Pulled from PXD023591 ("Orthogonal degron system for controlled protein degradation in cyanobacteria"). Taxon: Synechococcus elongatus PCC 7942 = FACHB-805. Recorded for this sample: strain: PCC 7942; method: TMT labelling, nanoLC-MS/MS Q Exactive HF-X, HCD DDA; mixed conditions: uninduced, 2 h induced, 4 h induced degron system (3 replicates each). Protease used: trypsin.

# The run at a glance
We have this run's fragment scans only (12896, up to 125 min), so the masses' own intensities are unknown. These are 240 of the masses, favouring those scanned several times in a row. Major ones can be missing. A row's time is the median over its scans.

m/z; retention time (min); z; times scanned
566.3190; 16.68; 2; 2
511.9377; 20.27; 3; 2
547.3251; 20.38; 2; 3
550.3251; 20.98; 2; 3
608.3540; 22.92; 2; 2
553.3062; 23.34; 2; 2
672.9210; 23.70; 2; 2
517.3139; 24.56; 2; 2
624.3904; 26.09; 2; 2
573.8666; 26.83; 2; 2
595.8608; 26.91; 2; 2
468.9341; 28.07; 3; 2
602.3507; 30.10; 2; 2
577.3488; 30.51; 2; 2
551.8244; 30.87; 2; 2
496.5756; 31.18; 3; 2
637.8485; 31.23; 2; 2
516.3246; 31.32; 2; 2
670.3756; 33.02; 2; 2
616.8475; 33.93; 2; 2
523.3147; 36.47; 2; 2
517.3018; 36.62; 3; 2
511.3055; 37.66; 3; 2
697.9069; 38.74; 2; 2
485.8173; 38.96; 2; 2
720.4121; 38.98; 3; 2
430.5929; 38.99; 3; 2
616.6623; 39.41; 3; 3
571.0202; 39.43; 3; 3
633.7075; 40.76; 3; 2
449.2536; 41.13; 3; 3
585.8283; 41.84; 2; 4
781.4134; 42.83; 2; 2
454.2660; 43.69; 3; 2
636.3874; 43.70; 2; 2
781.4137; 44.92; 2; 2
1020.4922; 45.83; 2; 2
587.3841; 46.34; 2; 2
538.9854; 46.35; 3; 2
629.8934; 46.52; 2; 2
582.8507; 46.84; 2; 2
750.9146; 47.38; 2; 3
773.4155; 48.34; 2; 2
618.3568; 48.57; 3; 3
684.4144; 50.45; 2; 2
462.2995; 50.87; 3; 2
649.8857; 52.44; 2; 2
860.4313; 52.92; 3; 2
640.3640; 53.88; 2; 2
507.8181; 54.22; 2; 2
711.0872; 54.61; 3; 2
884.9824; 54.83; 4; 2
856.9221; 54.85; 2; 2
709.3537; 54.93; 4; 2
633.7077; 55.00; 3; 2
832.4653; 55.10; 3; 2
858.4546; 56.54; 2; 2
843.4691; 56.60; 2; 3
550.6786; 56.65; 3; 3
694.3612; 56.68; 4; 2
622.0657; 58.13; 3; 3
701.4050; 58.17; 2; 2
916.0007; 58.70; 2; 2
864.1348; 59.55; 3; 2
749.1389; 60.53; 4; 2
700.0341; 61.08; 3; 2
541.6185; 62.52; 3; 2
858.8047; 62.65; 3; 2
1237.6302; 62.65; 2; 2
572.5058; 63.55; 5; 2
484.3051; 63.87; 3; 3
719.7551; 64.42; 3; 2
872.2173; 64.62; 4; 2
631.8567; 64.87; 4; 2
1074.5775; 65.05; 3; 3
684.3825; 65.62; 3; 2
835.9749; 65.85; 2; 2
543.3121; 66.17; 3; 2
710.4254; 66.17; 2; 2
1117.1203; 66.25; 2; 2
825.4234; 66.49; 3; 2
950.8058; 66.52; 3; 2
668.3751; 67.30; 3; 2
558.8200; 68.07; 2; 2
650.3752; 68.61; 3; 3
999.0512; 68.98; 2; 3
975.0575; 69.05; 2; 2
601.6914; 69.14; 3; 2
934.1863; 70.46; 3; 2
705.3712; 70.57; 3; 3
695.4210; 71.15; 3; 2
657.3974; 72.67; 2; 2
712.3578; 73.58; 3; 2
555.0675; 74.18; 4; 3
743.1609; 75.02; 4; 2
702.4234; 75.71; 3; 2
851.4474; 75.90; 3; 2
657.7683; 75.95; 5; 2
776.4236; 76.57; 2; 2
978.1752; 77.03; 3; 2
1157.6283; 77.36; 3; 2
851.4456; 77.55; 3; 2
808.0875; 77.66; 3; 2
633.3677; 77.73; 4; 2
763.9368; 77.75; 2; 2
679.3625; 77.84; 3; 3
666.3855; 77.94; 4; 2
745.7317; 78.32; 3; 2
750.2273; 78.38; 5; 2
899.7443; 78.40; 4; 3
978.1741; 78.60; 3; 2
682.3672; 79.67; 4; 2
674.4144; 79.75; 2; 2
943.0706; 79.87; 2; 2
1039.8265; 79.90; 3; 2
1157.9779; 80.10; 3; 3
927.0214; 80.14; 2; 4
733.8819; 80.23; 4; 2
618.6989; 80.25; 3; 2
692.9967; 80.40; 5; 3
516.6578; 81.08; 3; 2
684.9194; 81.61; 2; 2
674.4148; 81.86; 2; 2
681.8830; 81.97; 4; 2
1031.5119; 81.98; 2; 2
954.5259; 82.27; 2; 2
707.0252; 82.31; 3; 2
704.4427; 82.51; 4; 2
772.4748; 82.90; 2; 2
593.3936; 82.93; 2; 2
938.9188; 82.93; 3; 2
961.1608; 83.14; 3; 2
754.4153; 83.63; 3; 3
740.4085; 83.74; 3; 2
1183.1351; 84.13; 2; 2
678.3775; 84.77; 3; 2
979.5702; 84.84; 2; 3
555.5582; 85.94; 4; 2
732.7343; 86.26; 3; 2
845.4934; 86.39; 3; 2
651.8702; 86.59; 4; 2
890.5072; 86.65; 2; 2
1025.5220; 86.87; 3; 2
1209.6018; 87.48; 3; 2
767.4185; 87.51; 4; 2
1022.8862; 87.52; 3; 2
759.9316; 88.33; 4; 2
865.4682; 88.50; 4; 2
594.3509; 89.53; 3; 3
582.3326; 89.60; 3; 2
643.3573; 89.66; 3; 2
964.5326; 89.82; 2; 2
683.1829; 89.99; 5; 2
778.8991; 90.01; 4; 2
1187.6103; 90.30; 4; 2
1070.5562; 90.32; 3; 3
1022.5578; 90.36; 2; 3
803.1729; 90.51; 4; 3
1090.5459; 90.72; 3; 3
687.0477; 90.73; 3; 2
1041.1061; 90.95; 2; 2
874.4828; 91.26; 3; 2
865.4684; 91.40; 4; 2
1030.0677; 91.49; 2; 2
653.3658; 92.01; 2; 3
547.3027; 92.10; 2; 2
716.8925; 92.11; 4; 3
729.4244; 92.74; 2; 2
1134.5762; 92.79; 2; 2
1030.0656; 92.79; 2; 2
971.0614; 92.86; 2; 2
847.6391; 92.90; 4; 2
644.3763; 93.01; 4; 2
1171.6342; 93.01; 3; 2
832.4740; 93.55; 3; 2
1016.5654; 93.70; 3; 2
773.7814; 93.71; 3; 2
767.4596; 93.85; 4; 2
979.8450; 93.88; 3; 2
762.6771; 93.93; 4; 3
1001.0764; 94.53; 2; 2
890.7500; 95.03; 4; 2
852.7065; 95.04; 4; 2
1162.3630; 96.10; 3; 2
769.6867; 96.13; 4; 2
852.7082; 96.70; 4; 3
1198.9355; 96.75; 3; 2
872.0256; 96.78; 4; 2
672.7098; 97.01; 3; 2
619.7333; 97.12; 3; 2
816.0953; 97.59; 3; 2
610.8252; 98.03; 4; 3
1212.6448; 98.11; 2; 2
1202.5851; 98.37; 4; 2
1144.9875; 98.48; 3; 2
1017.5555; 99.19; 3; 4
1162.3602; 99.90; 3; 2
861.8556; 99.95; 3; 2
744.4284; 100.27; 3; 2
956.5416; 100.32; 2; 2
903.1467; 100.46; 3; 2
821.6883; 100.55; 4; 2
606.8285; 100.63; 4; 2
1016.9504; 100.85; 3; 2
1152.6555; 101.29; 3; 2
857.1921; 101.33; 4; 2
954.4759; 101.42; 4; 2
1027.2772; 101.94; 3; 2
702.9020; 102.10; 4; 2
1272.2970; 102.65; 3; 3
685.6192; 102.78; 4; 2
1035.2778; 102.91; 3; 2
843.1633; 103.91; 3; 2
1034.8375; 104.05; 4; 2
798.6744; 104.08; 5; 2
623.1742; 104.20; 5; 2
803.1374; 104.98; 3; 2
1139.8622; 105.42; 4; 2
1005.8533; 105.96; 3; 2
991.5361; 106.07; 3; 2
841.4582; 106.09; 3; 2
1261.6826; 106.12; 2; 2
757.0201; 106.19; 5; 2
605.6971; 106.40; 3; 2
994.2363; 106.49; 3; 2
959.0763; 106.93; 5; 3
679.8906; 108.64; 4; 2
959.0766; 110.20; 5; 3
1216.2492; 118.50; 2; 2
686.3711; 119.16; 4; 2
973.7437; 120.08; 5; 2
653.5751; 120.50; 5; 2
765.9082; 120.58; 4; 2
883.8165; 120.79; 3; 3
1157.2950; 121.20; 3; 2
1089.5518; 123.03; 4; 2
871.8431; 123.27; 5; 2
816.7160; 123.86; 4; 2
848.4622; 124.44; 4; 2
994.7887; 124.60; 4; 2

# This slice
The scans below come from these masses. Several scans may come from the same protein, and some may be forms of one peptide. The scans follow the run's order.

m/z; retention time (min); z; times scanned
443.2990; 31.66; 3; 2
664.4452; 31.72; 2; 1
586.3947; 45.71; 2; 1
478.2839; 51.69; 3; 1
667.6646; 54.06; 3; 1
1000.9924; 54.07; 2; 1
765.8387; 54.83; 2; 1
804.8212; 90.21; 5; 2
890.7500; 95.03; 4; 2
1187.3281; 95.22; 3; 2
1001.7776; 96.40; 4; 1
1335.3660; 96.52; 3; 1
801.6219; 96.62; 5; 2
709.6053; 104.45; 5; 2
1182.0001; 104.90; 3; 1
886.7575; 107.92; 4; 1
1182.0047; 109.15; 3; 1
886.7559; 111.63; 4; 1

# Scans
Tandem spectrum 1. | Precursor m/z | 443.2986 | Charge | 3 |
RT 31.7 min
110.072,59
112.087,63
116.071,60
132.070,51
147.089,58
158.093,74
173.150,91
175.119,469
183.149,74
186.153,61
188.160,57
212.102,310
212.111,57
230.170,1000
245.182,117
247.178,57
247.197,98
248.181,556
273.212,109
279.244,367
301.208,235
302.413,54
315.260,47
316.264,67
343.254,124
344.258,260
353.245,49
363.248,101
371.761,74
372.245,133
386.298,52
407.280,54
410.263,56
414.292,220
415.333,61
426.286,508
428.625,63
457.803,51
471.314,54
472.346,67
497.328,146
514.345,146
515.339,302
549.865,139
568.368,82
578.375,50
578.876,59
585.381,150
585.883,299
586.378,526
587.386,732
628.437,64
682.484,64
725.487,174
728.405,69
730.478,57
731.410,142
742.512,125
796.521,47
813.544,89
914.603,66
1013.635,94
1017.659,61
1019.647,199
Annotation:
y(1)	175.12
y(4)	742.51
y(4)^2	371.76
y(5)	813.54
y(5)^2	407.28
y(6)	914.60
y(6)^2	457.80
y(7)^2	514.35
b(1)	301.21
b(2)	414.29
b(3)	515.34
b(4)	586.38
b(6)	796.52
y(1)-17	158.09
y(3)-17	628.44
y(4)-17	725.49
y(4)-17^2	363.25
b(3)-18	497.33
b(4)-18	568.37
a(1)	273.21
a(2)	386.30
imm. R-17	112.09
cleaved tag	230.17
Proposed peptide: [TMT6plex]-ALTAPLK[TMT6plex]R
Conf.: 0.99
From: Chaperonin GroEL (groEL, P22879)

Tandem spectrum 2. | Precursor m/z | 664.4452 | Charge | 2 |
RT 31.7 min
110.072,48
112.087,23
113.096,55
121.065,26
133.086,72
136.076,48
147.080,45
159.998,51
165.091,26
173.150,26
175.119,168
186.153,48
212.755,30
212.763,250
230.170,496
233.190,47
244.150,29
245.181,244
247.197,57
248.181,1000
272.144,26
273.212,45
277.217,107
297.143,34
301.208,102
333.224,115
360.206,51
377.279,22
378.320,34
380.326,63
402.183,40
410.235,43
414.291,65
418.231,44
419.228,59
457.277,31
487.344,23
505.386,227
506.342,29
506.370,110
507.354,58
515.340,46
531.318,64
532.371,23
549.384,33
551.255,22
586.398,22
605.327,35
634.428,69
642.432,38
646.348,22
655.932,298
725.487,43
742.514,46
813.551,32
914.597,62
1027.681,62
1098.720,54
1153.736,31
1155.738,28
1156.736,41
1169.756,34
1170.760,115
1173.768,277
Same neutral mass as scan 1, in a different charge state and at about the same time. Recurring here: scan 1's b(1), b(2), b(3), y(1), y(4), y(5) and y(6).
Annotation:
y(1)	175.12
y(4)	742.51
y(5)	813.55
y(6)	914.60
y(7)	1027.68
b(1)	301.21
b(2)	414.29
b(3)	515.34
y(4)-17	725.49
a(1)	273.21
a(3)	487.34
prec-17^2	655.93
imm. R-17	112.09
cleaved tag	230.17
Proposed peptide: [TMT6plex]-ALTAPLK[TMT6plex]R
Conf.: 0.99
From: Chaperonin GroEL (groEL, P22879)

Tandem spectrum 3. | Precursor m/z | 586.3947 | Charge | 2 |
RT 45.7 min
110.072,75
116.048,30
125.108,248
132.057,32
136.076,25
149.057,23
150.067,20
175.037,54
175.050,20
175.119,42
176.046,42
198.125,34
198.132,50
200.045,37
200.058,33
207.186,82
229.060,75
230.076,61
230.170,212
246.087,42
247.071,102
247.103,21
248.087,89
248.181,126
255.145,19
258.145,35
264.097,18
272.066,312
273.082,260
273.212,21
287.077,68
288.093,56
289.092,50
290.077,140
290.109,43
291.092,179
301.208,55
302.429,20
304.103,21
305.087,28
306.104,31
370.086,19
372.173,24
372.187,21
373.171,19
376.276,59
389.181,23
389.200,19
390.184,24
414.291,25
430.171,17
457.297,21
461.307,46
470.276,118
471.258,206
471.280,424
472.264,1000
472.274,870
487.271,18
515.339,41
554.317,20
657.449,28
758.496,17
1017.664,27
Compared with scan 1, the neutral mass is about 156.10 Da lighter. The peaks in common include that scan's b(1), b(2) and b(3). Moved by the same mass: that scan's y(5) to 657.45 (y(4) here), y(6) to 758.50 (y(5) here).
Annotation:
y(1)	376.28
y(4)	657.45
y(5)	758.50
b(1)	301.21
b(2)	414.29
b(3)	515.34
a(1)	273.21
cleaved tag	230.17
Proposed peptide: [TMT6plex]-ALTAPLK[TMT6plex]
Conf.: 0.90
From: Chaperonin GroEL (groEL, P22879)

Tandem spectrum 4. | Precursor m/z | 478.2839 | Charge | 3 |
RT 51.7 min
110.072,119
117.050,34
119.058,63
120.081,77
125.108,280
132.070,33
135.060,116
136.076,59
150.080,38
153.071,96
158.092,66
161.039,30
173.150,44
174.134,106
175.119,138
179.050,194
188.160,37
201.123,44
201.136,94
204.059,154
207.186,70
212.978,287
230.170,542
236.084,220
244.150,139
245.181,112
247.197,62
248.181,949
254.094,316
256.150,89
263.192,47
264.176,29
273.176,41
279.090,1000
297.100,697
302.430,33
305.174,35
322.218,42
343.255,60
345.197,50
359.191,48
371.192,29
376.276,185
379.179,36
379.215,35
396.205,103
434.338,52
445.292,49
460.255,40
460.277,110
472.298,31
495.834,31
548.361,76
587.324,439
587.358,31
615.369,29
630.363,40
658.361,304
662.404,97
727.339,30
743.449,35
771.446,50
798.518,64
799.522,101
Annotation:
y(1)	376.28
y(3)	548.36
y(4)	662.40
b(1)	343.26
b(2)	472.30
b(3)	587.32
b(4)	658.36
b(5)	771.45
a(4)	630.36
a(5)	743.45
cleaved tag	230.17
Proposed peptide: [TMT6plex]-LEDAINATK[TMT6plex]
Conf.: 0.90
From: Chaperonin GroEL (groEL, P22879)

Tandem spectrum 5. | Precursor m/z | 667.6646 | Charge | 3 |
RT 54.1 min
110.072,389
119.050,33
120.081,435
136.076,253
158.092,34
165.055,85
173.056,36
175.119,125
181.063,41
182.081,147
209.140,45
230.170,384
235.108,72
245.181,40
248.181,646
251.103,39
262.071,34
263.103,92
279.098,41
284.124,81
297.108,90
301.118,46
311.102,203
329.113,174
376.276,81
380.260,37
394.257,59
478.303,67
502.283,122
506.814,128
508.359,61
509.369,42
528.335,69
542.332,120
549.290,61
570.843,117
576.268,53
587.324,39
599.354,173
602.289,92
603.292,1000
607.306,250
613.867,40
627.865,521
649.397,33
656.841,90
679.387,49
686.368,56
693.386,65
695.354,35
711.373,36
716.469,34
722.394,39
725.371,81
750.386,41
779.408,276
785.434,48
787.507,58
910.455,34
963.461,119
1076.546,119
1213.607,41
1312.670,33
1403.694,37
Annotation:
y(1)	182.08
y(2)	297.11
b(2)	716.47
b(3)	787.51
b(3)^2	394.26
b(5)^2	478.30
b(6)^2	506.81
b(7)^2	542.33
b(8)^2	570.84
b(9)^2	599.35
b(10)^2	627.87
b(11)^2	693.39
b(13)^2	779.41
b(15)^2	910.46
y(2)-18	279.10
imm. F	120.08
imm. Y	136.08
cleaved tag	230.17
Proposed peptide: [TMT6plex]-EK[TMT6plex]APAGAGGGMGDFDY
Conf.: 0.99
From: Chaperonin GroEL (groEL, P22879)

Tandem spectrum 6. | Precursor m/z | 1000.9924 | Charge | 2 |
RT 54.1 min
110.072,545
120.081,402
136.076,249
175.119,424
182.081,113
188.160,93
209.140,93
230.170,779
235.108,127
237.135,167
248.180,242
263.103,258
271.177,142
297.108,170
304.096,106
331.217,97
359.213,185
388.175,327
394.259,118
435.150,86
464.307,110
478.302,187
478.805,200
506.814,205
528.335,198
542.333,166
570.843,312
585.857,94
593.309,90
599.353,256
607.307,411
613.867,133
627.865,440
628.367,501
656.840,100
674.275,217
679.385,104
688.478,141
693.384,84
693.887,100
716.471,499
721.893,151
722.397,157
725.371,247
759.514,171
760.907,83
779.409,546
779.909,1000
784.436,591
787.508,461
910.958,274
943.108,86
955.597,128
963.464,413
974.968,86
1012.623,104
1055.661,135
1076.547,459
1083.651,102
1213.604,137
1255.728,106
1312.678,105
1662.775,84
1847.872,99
Same neutral mass as scan 5, at another charge and at about the same time. Recurring here: that scan's b(3), b(8)^2, b(9)^2, b(10)^2, b(11)^2, b(13)^2, y(1) and y(2).
Annotation:
y(1)	182.08
y(2)	297.11
b(1)	359.21
b(2)	716.47
b(3)	787.51
b(5)	955.60
b(6)	1012.62
b(7)	1083.65
b(8)^2	570.84
b(9)^2	599.35
b(10)^2	627.87
b(11)^2	693.38
b(12)^2	721.89
b(13)^2	779.41
a(1)	331.22
a(2)	688.48
a(3)	759.51
a(7)	1055.66
internal MGD	304.10
internal GDFD	435.15
imm. F	120.08
imm. Y	136.08
cleaved tag	230.17
b(10)^2 iso1	628.37
b(11)^2 iso1	693.89
b(12)^2 iso1	722.40
b(13)^2 iso1	779.91
Proposed peptide: [TMT6plex]-EK[TMT6plex]APAGAGGGMGDFDY
Conf.: 0.99
From: Chaperonin GroEL (groEL, P22879)

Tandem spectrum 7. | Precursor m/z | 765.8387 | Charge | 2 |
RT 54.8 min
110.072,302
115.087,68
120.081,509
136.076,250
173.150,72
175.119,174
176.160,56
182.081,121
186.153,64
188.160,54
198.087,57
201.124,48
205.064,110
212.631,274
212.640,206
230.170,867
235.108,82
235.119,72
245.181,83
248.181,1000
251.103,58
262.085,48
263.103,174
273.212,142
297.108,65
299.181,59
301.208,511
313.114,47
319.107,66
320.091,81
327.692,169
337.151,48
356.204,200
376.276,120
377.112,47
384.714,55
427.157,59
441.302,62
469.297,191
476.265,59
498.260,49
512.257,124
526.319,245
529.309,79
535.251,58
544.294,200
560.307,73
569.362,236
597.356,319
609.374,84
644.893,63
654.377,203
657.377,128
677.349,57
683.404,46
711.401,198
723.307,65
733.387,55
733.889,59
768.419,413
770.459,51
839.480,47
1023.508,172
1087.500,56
Annotation:
y(1)	182.08
y(2)	297.11
b(1)	301.21
b(3)	469.30
b(4)	526.32
b(5)	597.36
b(6)	654.38
b(7)	711.40
b(8)	768.42
b(11)	1087.50
b(11)-64	1023.51
a(1)	273.21
a(3)	441.30
a(5)	569.36
a(7)	683.40
internal GGM[Oxidation]	262.09
internal GGGM[Oxidation]	319.11
internal M[Oxidation]GD	320.09
internal GM[Oxidation]GD	377.11
imm. F	120.08
imm. Y	136.08
cleaved tag	230.17
Proposed peptide: [TMT6plex]-APAGAGGGM[Oxidation]GDFDY
Conf.: 0.99
From: Chaperonin GroEL (groEL, P22879)

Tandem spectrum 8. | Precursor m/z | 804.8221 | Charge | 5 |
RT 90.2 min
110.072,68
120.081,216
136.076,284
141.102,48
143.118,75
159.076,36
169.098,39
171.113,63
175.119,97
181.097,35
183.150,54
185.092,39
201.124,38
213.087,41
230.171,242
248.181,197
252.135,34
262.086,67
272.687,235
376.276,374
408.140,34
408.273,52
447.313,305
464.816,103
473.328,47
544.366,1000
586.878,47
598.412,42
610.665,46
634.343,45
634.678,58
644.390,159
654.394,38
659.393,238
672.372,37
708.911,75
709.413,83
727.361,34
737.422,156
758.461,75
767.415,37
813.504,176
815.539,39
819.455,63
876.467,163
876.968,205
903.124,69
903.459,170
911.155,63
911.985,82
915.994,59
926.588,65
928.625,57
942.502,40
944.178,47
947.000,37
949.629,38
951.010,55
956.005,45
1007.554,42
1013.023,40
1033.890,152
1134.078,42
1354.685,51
Annotation:
y(1)	376.28
y(2)	447.31
y(3)	544.37
y(3)^2	272.69
y(4)	659.39
y(5)	758.46
b(3)	815.54
b(3)^2	408.27
b(4)	928.63
b(4)^2	464.82
b(6)^2	586.88
b(7)^2	644.39
b(8)^2	708.91
b(9)^2	737.42
b(11)^2	876.47
b(12)^2	911.99
internal PA-28	141.10
internal GI-28	143.12
internal AS	159.08
internal PA	169.10
internal GI	171.11
internal DP-28	185.09
internal DP	213.09
internal NM[Oxidation]	262.09
imm. F	120.08
imm. Y	136.08
cleaved tag	230.17
b(8)^2 iso1	709.41
b(11)^2 iso1	876.97
Proposed peptide: [TMT6plex]-VK[TMT6plex]ELPFDEGYDASNNQFVNM[Oxidation]FTAGIVDPAK[TMT6plex]
Conf.: 0.90
From: Chaperonin GroEL (groEL, P22879)

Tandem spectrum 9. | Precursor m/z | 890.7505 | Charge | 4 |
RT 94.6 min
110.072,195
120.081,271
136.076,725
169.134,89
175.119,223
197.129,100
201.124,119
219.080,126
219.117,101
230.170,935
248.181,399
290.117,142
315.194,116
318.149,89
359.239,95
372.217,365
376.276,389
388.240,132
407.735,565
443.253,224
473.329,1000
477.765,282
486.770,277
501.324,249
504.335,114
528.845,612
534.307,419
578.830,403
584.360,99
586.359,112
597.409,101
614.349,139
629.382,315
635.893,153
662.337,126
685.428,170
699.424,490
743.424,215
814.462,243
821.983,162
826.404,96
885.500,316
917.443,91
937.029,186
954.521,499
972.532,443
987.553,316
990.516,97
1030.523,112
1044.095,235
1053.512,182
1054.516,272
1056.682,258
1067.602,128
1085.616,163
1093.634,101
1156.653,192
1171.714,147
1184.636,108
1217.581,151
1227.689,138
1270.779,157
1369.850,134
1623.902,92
Annotation:
y(1)	376.28
y(2)	473.33
y(4)	699.42
y(5)	1056.68
y(5)^2	528.85
y(6)	1171.71
y(6)^2	586.36
y(7)	1270.78
y(7)^2	635.89
y(8)	1369.85
y(8)^2	685.43
y(10)^2	821.98
y(12)^2	937.03
y(13)^2	987.55
y(14)^2	1044.10
y(15)^2	1093.63
b(2)	388.24
b(3)	501.32
b(4)	629.38
b(5)	743.42
b(6)	814.46
b(7)	885.50
b(8)	972.53
b(9)	1085.62
b(10)	1156.65
b(11)	1227.69
y(3)-18	584.36
b(8)-18	954.52
b(9)-18	1067.60
internal SI	201.12
internal AM[Oxidation]	219.08
internal AAM[Oxidation]	290.12
internal AM[Oxidation]V	318.15
cleaved tag	230.17
Proposed peptide: [TMT6plex]-SALQNAASIAAM[Oxidation]VLTTEC[Carbamidomethyl]IVVDK[TMT6plex]PEPK[TMT6plex]
Conf.: 0.99
From: Chaperonin GroEL (groEL, P22879)

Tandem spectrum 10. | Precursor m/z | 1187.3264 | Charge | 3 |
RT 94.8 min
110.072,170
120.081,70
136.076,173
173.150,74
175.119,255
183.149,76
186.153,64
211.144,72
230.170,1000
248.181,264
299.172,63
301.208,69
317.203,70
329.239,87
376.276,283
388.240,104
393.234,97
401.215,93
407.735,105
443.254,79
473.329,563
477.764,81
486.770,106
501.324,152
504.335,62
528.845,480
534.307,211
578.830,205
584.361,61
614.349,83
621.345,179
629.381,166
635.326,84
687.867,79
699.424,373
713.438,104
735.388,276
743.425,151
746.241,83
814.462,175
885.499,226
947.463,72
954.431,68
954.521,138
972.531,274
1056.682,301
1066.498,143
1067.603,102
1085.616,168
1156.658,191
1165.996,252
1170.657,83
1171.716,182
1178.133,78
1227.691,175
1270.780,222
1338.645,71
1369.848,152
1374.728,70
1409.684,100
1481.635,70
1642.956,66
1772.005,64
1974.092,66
Same neutral mass as scan 9, at another charge and at about the same time. The peaks in common include scan 9's y(1), y(2), y(4), y(5), y(5)^2, y(6), y(7) and y(8).
Annotation:
y(1)	376.28
y(2)	473.33
y(4)	699.42
y(5)	1056.68
y(5)^2	528.85
y(6)	1171.72
y(7)	1270.78
y(8)	1369.85
y(10)	1642.96
y(11)	1772.01
y(13)	1974.09
b(1)	317.20
b(2)	388.24
b(3)	501.32
b(4)	629.38
b(5)	743.43
b(6)	814.46
b(7)	885.50
b(8)	972.53
b(9)	1085.62
b(10)	1156.66
b(11)	1227.69
b(12)	1374.73
y(3)-18	584.36
b(8)-18	954.52
b(9)-18	1067.60
prec-64^3	1166.00
cleaved tag	230.17
Proposed peptide: [TMT6plex]-SALQNAASIAAM[Oxidation]VLTTEC[Carbamidomethyl]IVVDK[TMT6plex]PEPK[TMT6plex]
Conf.: 0.99
From: Chaperonin GroEL (groEL, P22879)

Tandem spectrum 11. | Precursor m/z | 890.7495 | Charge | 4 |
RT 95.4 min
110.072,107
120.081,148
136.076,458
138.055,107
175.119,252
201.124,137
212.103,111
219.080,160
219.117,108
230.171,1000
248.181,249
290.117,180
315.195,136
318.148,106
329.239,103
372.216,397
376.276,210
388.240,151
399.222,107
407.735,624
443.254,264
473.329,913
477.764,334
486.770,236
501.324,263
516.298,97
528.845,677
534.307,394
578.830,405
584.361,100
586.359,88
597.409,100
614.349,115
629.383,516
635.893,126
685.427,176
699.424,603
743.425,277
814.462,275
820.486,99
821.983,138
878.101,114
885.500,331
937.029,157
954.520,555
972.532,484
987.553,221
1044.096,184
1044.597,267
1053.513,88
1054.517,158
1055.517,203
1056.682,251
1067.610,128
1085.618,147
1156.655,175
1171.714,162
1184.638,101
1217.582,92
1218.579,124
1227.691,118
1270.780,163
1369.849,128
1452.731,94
The same precursor as scan 9. Shared peaks include that scan's y(7), y(7)^2, y(8), y(8)^2, y(10)^2, y(12)^2, y(13)^2 and y(14)^2.
Annotation:
y(1)	376.28
y(2)	473.33
y(4)	699.42
y(5)	1056.68
y(5)^2	528.85
y(6)	1171.71
y(6)^2	586.36
y(7)	1270.78
y(7)^2	635.89
y(8)	1369.85
y(8)^2	685.43
y(10)^2	821.98
y(12)^2	937.03
y(13)^2	987.55
y(14)^2	1044.10
b(2)	388.24
b(3)	501.32
b(4)	629.38
b(5)	743.43
b(6)	814.46
b(7)	885.50
b(8)	972.53
b(9)	1085.62
b(10)	1156.66
b(11)	1227.69
y(3)-18	584.36
b(8)-18	954.52
b(9)-18	1067.61
internal SI	201.12
internal AM[Oxidation]	219.08
internal AAM[Oxidation]	290.12
internal AM[Oxidation]V	318.15
cleaved tag	230.17
y(14)^2 iso1	1044.60
Proposed peptide: [TMT6plex]-SALQNAASIAAM[Oxidation]VLTTEC[Carbamidomethyl]IVVDK[TMT6plex]PEPK[TMT6plex]
Conf.: 0.99
From: Chaperonin GroEL (groEL, P22879)

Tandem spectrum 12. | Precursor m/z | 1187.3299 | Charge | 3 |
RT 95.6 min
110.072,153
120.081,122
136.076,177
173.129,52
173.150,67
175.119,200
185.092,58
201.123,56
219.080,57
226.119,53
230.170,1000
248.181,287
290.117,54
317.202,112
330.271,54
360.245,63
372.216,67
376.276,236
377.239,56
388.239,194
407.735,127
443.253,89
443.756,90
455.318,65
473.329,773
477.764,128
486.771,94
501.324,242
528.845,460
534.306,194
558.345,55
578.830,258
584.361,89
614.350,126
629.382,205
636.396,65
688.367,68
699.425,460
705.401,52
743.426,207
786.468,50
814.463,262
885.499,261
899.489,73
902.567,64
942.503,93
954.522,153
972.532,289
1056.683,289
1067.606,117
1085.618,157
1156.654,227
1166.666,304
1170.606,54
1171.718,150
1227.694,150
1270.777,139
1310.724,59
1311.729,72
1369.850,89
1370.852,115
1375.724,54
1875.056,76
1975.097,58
The same neutral mass as scan 11, in a different charge state and at about the same time. Recurring here: scan 11's y(1), y(2), y(4), y(5), y(5)^2, y(6), y(7) and y(8).
Annotation:
y(1)	376.28
y(2)	473.33
y(4)	699.43
y(5)	1056.68
y(5)^2	528.85
y(6)	1171.72
y(7)	1270.78
y(8)	1369.85
b(1)	317.20
b(2)	388.24
b(3)	501.32
b(4)	629.38
b(5)	743.43
b(6)	814.46
b(7)	885.50
b(8)	972.53
b(9)	1085.62
b(10)	1156.65
b(11)	1227.69
y(2)-18	455.32
y(3)-18	584.36
b(8)-18	954.52
b(9)-18	1067.61
b(12)-64	1310.72
a(2)	360.25
a(6)	786.47
internal SI-28	173.13
internal SI	201.12
internal AM[Oxidation]	219.08
internal AAM[Oxidation]	290.12
cleaved tag	230.17
b(12)-64 iso1	1311.73
y(8) iso1	1370.85
Proposed peptide: [TMT6plex]-SALQNAASIAAM[Oxidation]VLTTEC[Carbamidomethyl]IVVDK[TMT6plex]PEPK[TMT6plex]
Conf.: 0.99
From: Chaperonin GroEL (groEL, P22879)

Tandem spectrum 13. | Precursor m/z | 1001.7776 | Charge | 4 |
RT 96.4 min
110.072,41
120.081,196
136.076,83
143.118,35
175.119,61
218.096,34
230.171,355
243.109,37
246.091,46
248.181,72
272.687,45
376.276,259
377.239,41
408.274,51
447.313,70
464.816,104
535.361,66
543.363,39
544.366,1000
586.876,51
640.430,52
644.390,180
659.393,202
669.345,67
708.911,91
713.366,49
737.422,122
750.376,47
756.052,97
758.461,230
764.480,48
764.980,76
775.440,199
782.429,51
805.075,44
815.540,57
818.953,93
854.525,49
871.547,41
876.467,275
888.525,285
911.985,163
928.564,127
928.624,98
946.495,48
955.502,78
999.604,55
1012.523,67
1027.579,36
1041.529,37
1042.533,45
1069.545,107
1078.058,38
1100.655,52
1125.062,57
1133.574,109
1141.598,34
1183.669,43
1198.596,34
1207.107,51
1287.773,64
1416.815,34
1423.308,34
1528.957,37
Against scan 8, the neutral mass is about 15.99 Da lighter. The peaks in common include scan 8's b(11)^2, b(12)^2, y(1), y(2), y(3), y(3)^2, y(4) and y(5).
Annotation:
y(1)	376.28
y(2)	447.31
y(3)	544.37
y(3)^2	272.69
y(4)	659.39
y(5)	758.46
y(6)	871.55
y(7)	928.56
y(8)	999.60
y(9)	1100.66
b(3)	815.54
b(3)^2	408.27
b(4)	928.62
b(4)^2	464.82
b(6)^2	586.88
b(7)	1287.77
b(7)^2	644.39
b(8)	1416.82
b(8)^2	708.91
b(9)^2	737.42
b(10)^2	818.95
b(11)^2	876.47
b(12)^2	911.99
b(13)^2	955.50
b(14)^2	1012.52
b(15)^2	1069.55
b(16)^2	1133.57
b(17)^2	1207.11
y(6)-17	854.53
b(13)-18^2	946.50
b(16)-17^2	1125.06
b(17)-17^2	1198.60
internal NM-28	218.10
internal NQ	243.11
internal NM	246.09
imm. F	120.08
imm. Y	136.08
cleaved tag	230.17
Proposed peptide: [TMT6plex]-VK[TMT6plex]ELPFDEGYDASNNQFVNMFTAGIVDPAK[TMT6plex]
Conf.: 0.99
From: Chaperonin GroEL (groEL, P22879)

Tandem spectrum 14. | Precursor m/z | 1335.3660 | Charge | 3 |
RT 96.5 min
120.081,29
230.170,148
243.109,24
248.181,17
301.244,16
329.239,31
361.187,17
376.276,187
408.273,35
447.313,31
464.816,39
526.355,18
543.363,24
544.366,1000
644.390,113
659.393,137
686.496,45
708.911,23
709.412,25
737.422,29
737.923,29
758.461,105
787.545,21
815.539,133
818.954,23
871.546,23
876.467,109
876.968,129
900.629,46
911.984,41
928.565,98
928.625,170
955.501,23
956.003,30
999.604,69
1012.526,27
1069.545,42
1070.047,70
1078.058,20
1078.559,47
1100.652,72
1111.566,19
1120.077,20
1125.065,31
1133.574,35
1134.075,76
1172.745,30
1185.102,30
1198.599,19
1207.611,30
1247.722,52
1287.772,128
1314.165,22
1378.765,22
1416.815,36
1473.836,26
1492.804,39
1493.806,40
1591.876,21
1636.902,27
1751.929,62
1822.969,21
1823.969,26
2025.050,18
Same neutral mass as scan 13, in a different charge state and at about the same time. Recurring here: scan 13's y(2), y(3), y(4), y(5), y(6), y(7), y(8) and y(9).
Annotation:
y(1)	376.28
y(2)	447.31
y(3)	544.37
y(4)	659.39
y(5)	758.46
y(6)	871.55
y(7)	928.57
y(8)	999.60
y(9)	1100.65
y(10)	1247.72
y(11)	1378.77
y(12)	1492.80
y(13)	1591.88
b(1)	329.24
b(2)	686.50
b(3)	815.54
b(3)^2	408.27
b(4)	928.63
b(4)^2	464.82
b(6)	1172.75
b(7)	1287.77
b(7)^2	644.39
b(8)	1416.82
b(8)^2	708.91
b(9)	1473.84
b(9)^2	737.42
b(10)	1636.90
b(10)^2	818.95
b(11)	1751.93
b(11)^2	876.47
b(12)	1822.97
b(12)^2	911.98
b(13)^2	955.50
b(14)^2	1012.53
b(15)^2	1069.55
b(16)^2	1133.57
y(3)-18	526.36
b(16)-17^2	1125.07
b(17)-17^2	1198.60
a(1)	301.24
a(3)	787.55
a(4)	900.63
internal NQ	243.11
internal FVN	361.19
imm. F	120.08
cleaved tag	230.17
b(8)^2 iso1	709.41
b(9)^2 iso1	737.92
b(11)^2 iso1	876.97
b(13)^2 iso1	956.00
b(15)^2 iso1	1070.05
b(16)^2 iso1	1134.08
y(12) iso1	1493.81
b(12) iso1	1823.97
Proposed peptide: [TMT6plex]-VK[TMT6plex]ELPFDEGYDASNNQFVNMFTAGIVDPAK[TMT6plex]
Conf.: 0.99
From: Chaperonin GroEL (groEL, P22879)

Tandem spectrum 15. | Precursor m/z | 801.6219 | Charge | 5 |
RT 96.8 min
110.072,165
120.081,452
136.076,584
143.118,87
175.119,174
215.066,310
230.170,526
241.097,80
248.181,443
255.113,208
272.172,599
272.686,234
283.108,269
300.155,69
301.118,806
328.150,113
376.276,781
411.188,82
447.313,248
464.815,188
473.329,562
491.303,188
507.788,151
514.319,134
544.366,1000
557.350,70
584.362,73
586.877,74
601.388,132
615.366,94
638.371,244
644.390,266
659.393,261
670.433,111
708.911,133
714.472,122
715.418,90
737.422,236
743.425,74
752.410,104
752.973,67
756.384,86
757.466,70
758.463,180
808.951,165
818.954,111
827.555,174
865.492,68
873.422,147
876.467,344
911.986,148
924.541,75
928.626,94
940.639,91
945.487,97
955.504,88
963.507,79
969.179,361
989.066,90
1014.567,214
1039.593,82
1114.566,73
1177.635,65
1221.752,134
The same neutral mass as scan 14, at another charge and at about the same time. The peaks in common include scan 14's b(11)^2, b(12)^2, b(13)^2, y(1), y(2), y(3), y(4) and y(5).
Annotation:
y(1)	376.28
y(2)	447.31
y(3)	544.37
y(3)^2	272.69
y(4)	659.39
y(5)	758.46
b(4)	928.63
b(4)^2	464.82
b(6)^2	586.88
b(7)^2	644.39
b(8)^2	708.91
b(9)^2	737.42
b(10)^2	818.95
b(11)^2	876.47
b(12)^2	911.99
b(13)^2	955.50
y(8)-18^2	491.30
imm. F	120.08
imm. Y	136.08
cleaved tag	230.17
Proposed peptide: [TMT6plex]-VK[TMT6plex]ELPFDEGYDASNNQFVNMFTAGIVDPAK[TMT6plex]
Conf.: 0.90
From: Chaperonin GroEL (groEL, P22879)

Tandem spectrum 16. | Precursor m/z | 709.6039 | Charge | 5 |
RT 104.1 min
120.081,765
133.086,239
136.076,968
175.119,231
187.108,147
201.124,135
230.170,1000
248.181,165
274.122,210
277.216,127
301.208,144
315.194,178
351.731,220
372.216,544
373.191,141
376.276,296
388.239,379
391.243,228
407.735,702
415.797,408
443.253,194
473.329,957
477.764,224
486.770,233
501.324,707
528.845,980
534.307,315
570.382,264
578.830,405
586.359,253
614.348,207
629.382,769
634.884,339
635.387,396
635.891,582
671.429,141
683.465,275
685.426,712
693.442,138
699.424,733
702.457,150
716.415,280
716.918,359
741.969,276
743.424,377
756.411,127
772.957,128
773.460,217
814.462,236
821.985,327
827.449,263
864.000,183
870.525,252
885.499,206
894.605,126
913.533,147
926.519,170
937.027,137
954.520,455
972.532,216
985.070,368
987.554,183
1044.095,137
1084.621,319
Against scan 10, the neutral mass is about 15.97 Da lighter. The peaks in common include scan 10's b(5), b(6), b(7), b(8), y(1), y(2), y(4) and y(5)^2.
Annotation:
y(1)	376.28
y(2)	473.33
y(4)	699.42
y(5)^2	528.85
y(6)^2	586.36
y(6)^3	391.24
y(7)^2	635.89
y(8)^2	685.43
y(9)^2	741.97
y(10)^2	821.99
y(12)^2	937.03
y(13)^2	987.55
y(14)^2	1044.10
b(2)	388.24
b(3)	501.32
b(4)	629.38
b(5)	743.42
b(6)	814.46
b(7)	885.50
b(8)	972.53
y(15)-18^2	1084.62
b(8)-18	954.52
internal SI	201.12
internal C[Carbamidomethyl]I	274.12
internal C[Carbamidomethyl]IV	373.19
internal VVDK[TMT6plex]	671.43
cleaved tag	230.17
Proposed peptide: [TMT6plex]-SALQNAASIAAMVLTTEC[Carbamidomethyl]IVVDK[TMT6plex]PEPK[TMT6plex]
Conf.: 0.99
From: Chaperonin GroEL (groEL, P22879)

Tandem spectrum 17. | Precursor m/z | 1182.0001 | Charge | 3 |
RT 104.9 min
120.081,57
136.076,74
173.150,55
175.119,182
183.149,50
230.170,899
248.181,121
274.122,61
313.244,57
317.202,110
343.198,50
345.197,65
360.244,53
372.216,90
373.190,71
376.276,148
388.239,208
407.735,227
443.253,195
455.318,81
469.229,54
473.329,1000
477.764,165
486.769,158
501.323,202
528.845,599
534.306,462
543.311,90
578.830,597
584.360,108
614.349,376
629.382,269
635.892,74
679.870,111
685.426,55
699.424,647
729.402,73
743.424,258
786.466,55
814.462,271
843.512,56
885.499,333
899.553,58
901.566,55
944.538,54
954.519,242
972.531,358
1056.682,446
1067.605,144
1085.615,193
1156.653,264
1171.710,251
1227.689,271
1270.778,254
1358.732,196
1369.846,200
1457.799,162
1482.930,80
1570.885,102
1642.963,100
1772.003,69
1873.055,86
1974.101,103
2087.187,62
The same neutral mass as scan 16, at another charge. Shared peaks include that scan's b(7), b(8), y(1), y(2), y(4), y(5)^2, y(7)^2 and y(8)^2.
Annotation:
y(1)	376.28
y(2)	473.33
y(4)	699.42
y(5)	1056.68
y(5)^2	528.85
y(6)	1171.71
y(7)	1270.78
y(7)^2	635.89
y(8)	1369.85
y(8)^2	685.43
y(9)	1482.93
y(10)	1642.96
y(11)	1772.00
y(12)	1873.06
y(13)	1974.10
y(14)	2087.19
b(1)	317.20
b(2)	388.24
b(3)	501.32
b(4)	629.38
b(5)	743.42
b(6)	814.46
b(7)	885.50
b(8)	972.53
b(9)	1085.62
b(10)	1156.65
b(11)	1227.69
b(12)	1358.73
b(13)	1457.80
b(14)	1570.89
y(2)-18	455.32
y(3)-18	584.36
b(8)-18	954.52
b(9)-18	1067.61
a(2)	360.24
a(6)	786.47
a(8)	944.54
internal C[Carbamidomethyl]I	274.12
internal AASI	343.20
internal C[Carbamidomethyl]IV	373.19
cleaved tag	230.17
Proposed peptide: [TMT6plex]-SALQNAASIAAMVLTTEC[Carbamidomethyl]IVVDK[TMT6plex]PEPK[TMT6plex]
Conf.: 0.99
From: Chaperonin GroEL (groEL, P22879)

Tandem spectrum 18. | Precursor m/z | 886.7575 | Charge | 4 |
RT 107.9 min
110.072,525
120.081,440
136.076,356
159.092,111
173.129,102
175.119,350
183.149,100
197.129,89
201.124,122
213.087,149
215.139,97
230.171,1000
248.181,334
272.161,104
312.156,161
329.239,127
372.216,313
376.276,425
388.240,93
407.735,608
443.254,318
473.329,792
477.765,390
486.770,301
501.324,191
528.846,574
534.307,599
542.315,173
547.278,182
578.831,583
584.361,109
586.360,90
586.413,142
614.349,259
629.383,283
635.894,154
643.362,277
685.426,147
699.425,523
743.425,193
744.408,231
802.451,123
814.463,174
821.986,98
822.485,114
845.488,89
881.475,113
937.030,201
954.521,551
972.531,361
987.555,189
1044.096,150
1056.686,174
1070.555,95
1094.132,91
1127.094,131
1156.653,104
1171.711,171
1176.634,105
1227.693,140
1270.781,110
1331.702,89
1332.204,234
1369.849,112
The same neutral mass as scan 16, at another charge, but 4 min later. Shared peaks include that scan's y(5)^2, y(6)^2, y(7)^2, y(8)^2, y(10)^2, y(12)^2, y(13)^2 and y(14)^2.
Annotation:
y(1)	376.28
y(2)	473.33
y(4)	699.43
y(5)	1056.69
y(5)^2	528.85
y(6)	1171.71
y(6)^2	586.36
y(7)	1270.78
y(7)^2	635.89
y(8)	1369.85
y(8)^2	685.43
y(10)^2	821.99
y(12)^2	937.03
y(13)^2	987.56
y(14)^2	1044.10
b(2)	388.24
b(3)	501.32
b(4)	629.38
b(5)	743.43
b(6)	814.46
b(8)	972.53
b(10)	1156.65
b(11)	1227.69
y(3)-18	584.36
b(8)-18	954.52
internal ASI	272.16
cleaved tag	230.17
y(10)^2 iso1	822.49
Proposed peptide: [TMT6plex]-SALQNAASIAAMVLTTEC[Carbamidomethyl]IVVDK[TMT6plex]PEPK[TMT6plex]
Conf.: 0.90
From: Chaperonin GroEL (groEL, P22879)

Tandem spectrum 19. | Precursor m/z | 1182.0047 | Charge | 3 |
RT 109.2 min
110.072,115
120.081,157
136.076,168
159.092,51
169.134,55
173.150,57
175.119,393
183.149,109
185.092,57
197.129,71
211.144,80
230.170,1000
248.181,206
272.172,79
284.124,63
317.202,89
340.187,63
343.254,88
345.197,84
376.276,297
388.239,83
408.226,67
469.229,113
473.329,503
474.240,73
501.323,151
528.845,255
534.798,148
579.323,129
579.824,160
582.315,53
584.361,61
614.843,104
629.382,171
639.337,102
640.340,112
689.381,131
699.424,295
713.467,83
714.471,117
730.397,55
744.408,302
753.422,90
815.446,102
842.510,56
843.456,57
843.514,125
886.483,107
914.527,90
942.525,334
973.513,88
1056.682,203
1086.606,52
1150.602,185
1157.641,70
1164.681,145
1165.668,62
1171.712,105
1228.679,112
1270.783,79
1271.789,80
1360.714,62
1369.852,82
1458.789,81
Same neutral mass as scan 18, at another charge. Shared peaks include scan 18's y(1), y(2), y(4), y(5), y(5)^2, y(6), y(7) and y(8).
Annotation:
y(1)	376.28
y(2)	473.33
y(4)	699.42
y(5)	1056.68
y(5)^2	528.85
y(6)	1171.71
y(7)	1270.78
y(8)	1369.85
b(1)	317.20
b(2)	388.24
b(3)	501.32
b(4)	629.38
y(3)-18	584.36
cleaved tag	230.17
y(7) iso1	1271.79
Proposed peptide: [TMT6plex]-SALQNAASIAAMVLTTEC[Carbamidomethyl]IVVDK[TMT6plex]PEPK[TMT6plex]
Conf.: 0.90
From: Chaperonin GroEL (groEL, P22879)

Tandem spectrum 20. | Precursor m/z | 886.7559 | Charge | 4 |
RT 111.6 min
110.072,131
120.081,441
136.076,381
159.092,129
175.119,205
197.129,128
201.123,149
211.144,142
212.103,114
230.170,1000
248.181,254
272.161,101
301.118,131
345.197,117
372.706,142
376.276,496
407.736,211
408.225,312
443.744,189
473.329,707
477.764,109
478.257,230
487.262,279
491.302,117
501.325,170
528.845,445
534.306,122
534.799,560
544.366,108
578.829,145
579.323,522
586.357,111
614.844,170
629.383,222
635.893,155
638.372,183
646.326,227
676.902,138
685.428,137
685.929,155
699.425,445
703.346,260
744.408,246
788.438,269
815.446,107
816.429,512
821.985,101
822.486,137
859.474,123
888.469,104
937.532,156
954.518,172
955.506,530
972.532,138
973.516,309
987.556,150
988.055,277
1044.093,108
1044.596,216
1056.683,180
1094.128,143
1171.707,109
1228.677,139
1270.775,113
The same neutral mass as scan 19, at another charge, but 2 min later. Recurring here: that scan's b(4), y(1), y(2), y(4), y(5), y(5)^2, y(6) and y(7).
Annotation:
y(1)	376.28
y(2)	473.33
y(4)	699.43
y(5)	1056.68
y(5)^2	528.85
y(6)	1171.71
y(6)^2	586.36
y(7)	1270.78
y(7)^2	635.89
y(8)^2	685.43
y(10)^2	821.99
y(13)^2	987.56
y(14)^2	1044.09
b(3)	501.33
b(4)	629.38
b(8)	972.53
b(8)-18	954.52
b(8)-17	955.51
internal ASI	272.16
cleaved tag	230.17
y(8)^2 iso1	685.93
y(10)^2 iso1	822.49
y(13)^2 iso1	988.06
y(14)^2 iso1	1044.60
Proposed peptide: [TMT6plex]-SALQNAASIAAMVLTTEC[Carbamidomethyl]IVVDK[TMT6plex]PEPK[TMT6plex]
Conf.: 0.99
From: Chaperonin GroEL (groEL, P22879)

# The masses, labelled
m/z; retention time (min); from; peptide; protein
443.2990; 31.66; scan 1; [TMT6plex]-ALTAPLK[TMT6plex]R; groEL
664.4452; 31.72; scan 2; [TMT6plex]-ALTAPLK[TMT6plex]R; groEL
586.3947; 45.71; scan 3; [TMT6plex]-ALTAPLK[TMT6plex]; groEL
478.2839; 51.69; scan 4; [TMT6plex]-LEDAINATK[TMT6plex]; groEL
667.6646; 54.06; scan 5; [TMT6plex]-EK[TMT6plex]APAGAGGGMGDFDY; groEL
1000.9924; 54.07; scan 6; [TMT6plex]-EK[TMT6plex]APAGAGGGMGDFDY; groEL
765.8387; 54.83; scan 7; [TMT6plex]-APAGAGGGM[Oxidation]GDFDY; groEL
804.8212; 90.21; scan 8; [TMT6plex]-VK[TMT6plex]ELPFDEGYDASNNQFVNM[Oxidation]FTAGIVDPAK[TMT6plex]; groEL
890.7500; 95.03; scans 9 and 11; [TMT6plex]-SALQNAASIAAM[Oxidation]VLTTEC[Carbamidomethyl]IVVDK[TMT6plex]PEPK[TMT6plex]; groEL
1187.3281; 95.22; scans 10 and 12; [TMT6plex]-SALQNAASIAAM[Oxidation]VLTTEC[Carbamidomethyl]IVVDK[TMT6plex]PEPK[TMT6plex]; groEL
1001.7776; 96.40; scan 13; [TMT6plex]-VK[TMT6plex]ELPFDEGYDASNNQFVNMFTAGIVDPAK[TMT6plex]; groEL
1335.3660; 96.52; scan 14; [TMT6plex]-VK[TMT6plex]ELPFDEGYDASNNQFVNMFTAGIVDPAK[TMT6plex]; groEL
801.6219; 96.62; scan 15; [TMT6plex]-VK[TMT6plex]ELPFDEGYDASNNQFVNMFTAGIVDPAK[TMT6plex]; groEL
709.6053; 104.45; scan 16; [TMT6plex]-SALQNAASIAAMVLTTEC[Carbamidomethyl]IVVDK[TMT6plex]PEPK[TMT6plex]; groEL
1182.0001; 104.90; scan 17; [TMT6plex]-SALQNAASIAAMVLTTEC[Carbamidomethyl]IVVDK[TMT6plex]PEPK[TMT6plex]; groEL
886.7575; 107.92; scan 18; [TMT6plex]-SALQNAASIAAMVLTTEC[Carbamidomethyl]IVVDK[TMT6plex]PEPK[TMT6plex]; groEL
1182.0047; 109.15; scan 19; [TMT6plex]-SALQNAASIAAMVLTTEC[Carbamidomethyl]IVVDK[TMT6plex]PEPK[TMT6plex]; groEL
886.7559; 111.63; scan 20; [TMT6plex]-SALQNAASIAAMVLTTEC[Carbamidomethyl]IVVDK[TMT6plex]PEPK[TMT6plex]; groEL

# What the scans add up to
- Scans 1, 2, 3, 4, 5, 6, 7, 8, 9, 10, 11, 12, 13, 14, 15, 16, 17, 18, 19 and 20: 7 peptides of Chaperonin GroEL (groEL, P22879). These scans cover residues 394-402, 446-453, 469-498 and 502-544 of its 544 residues.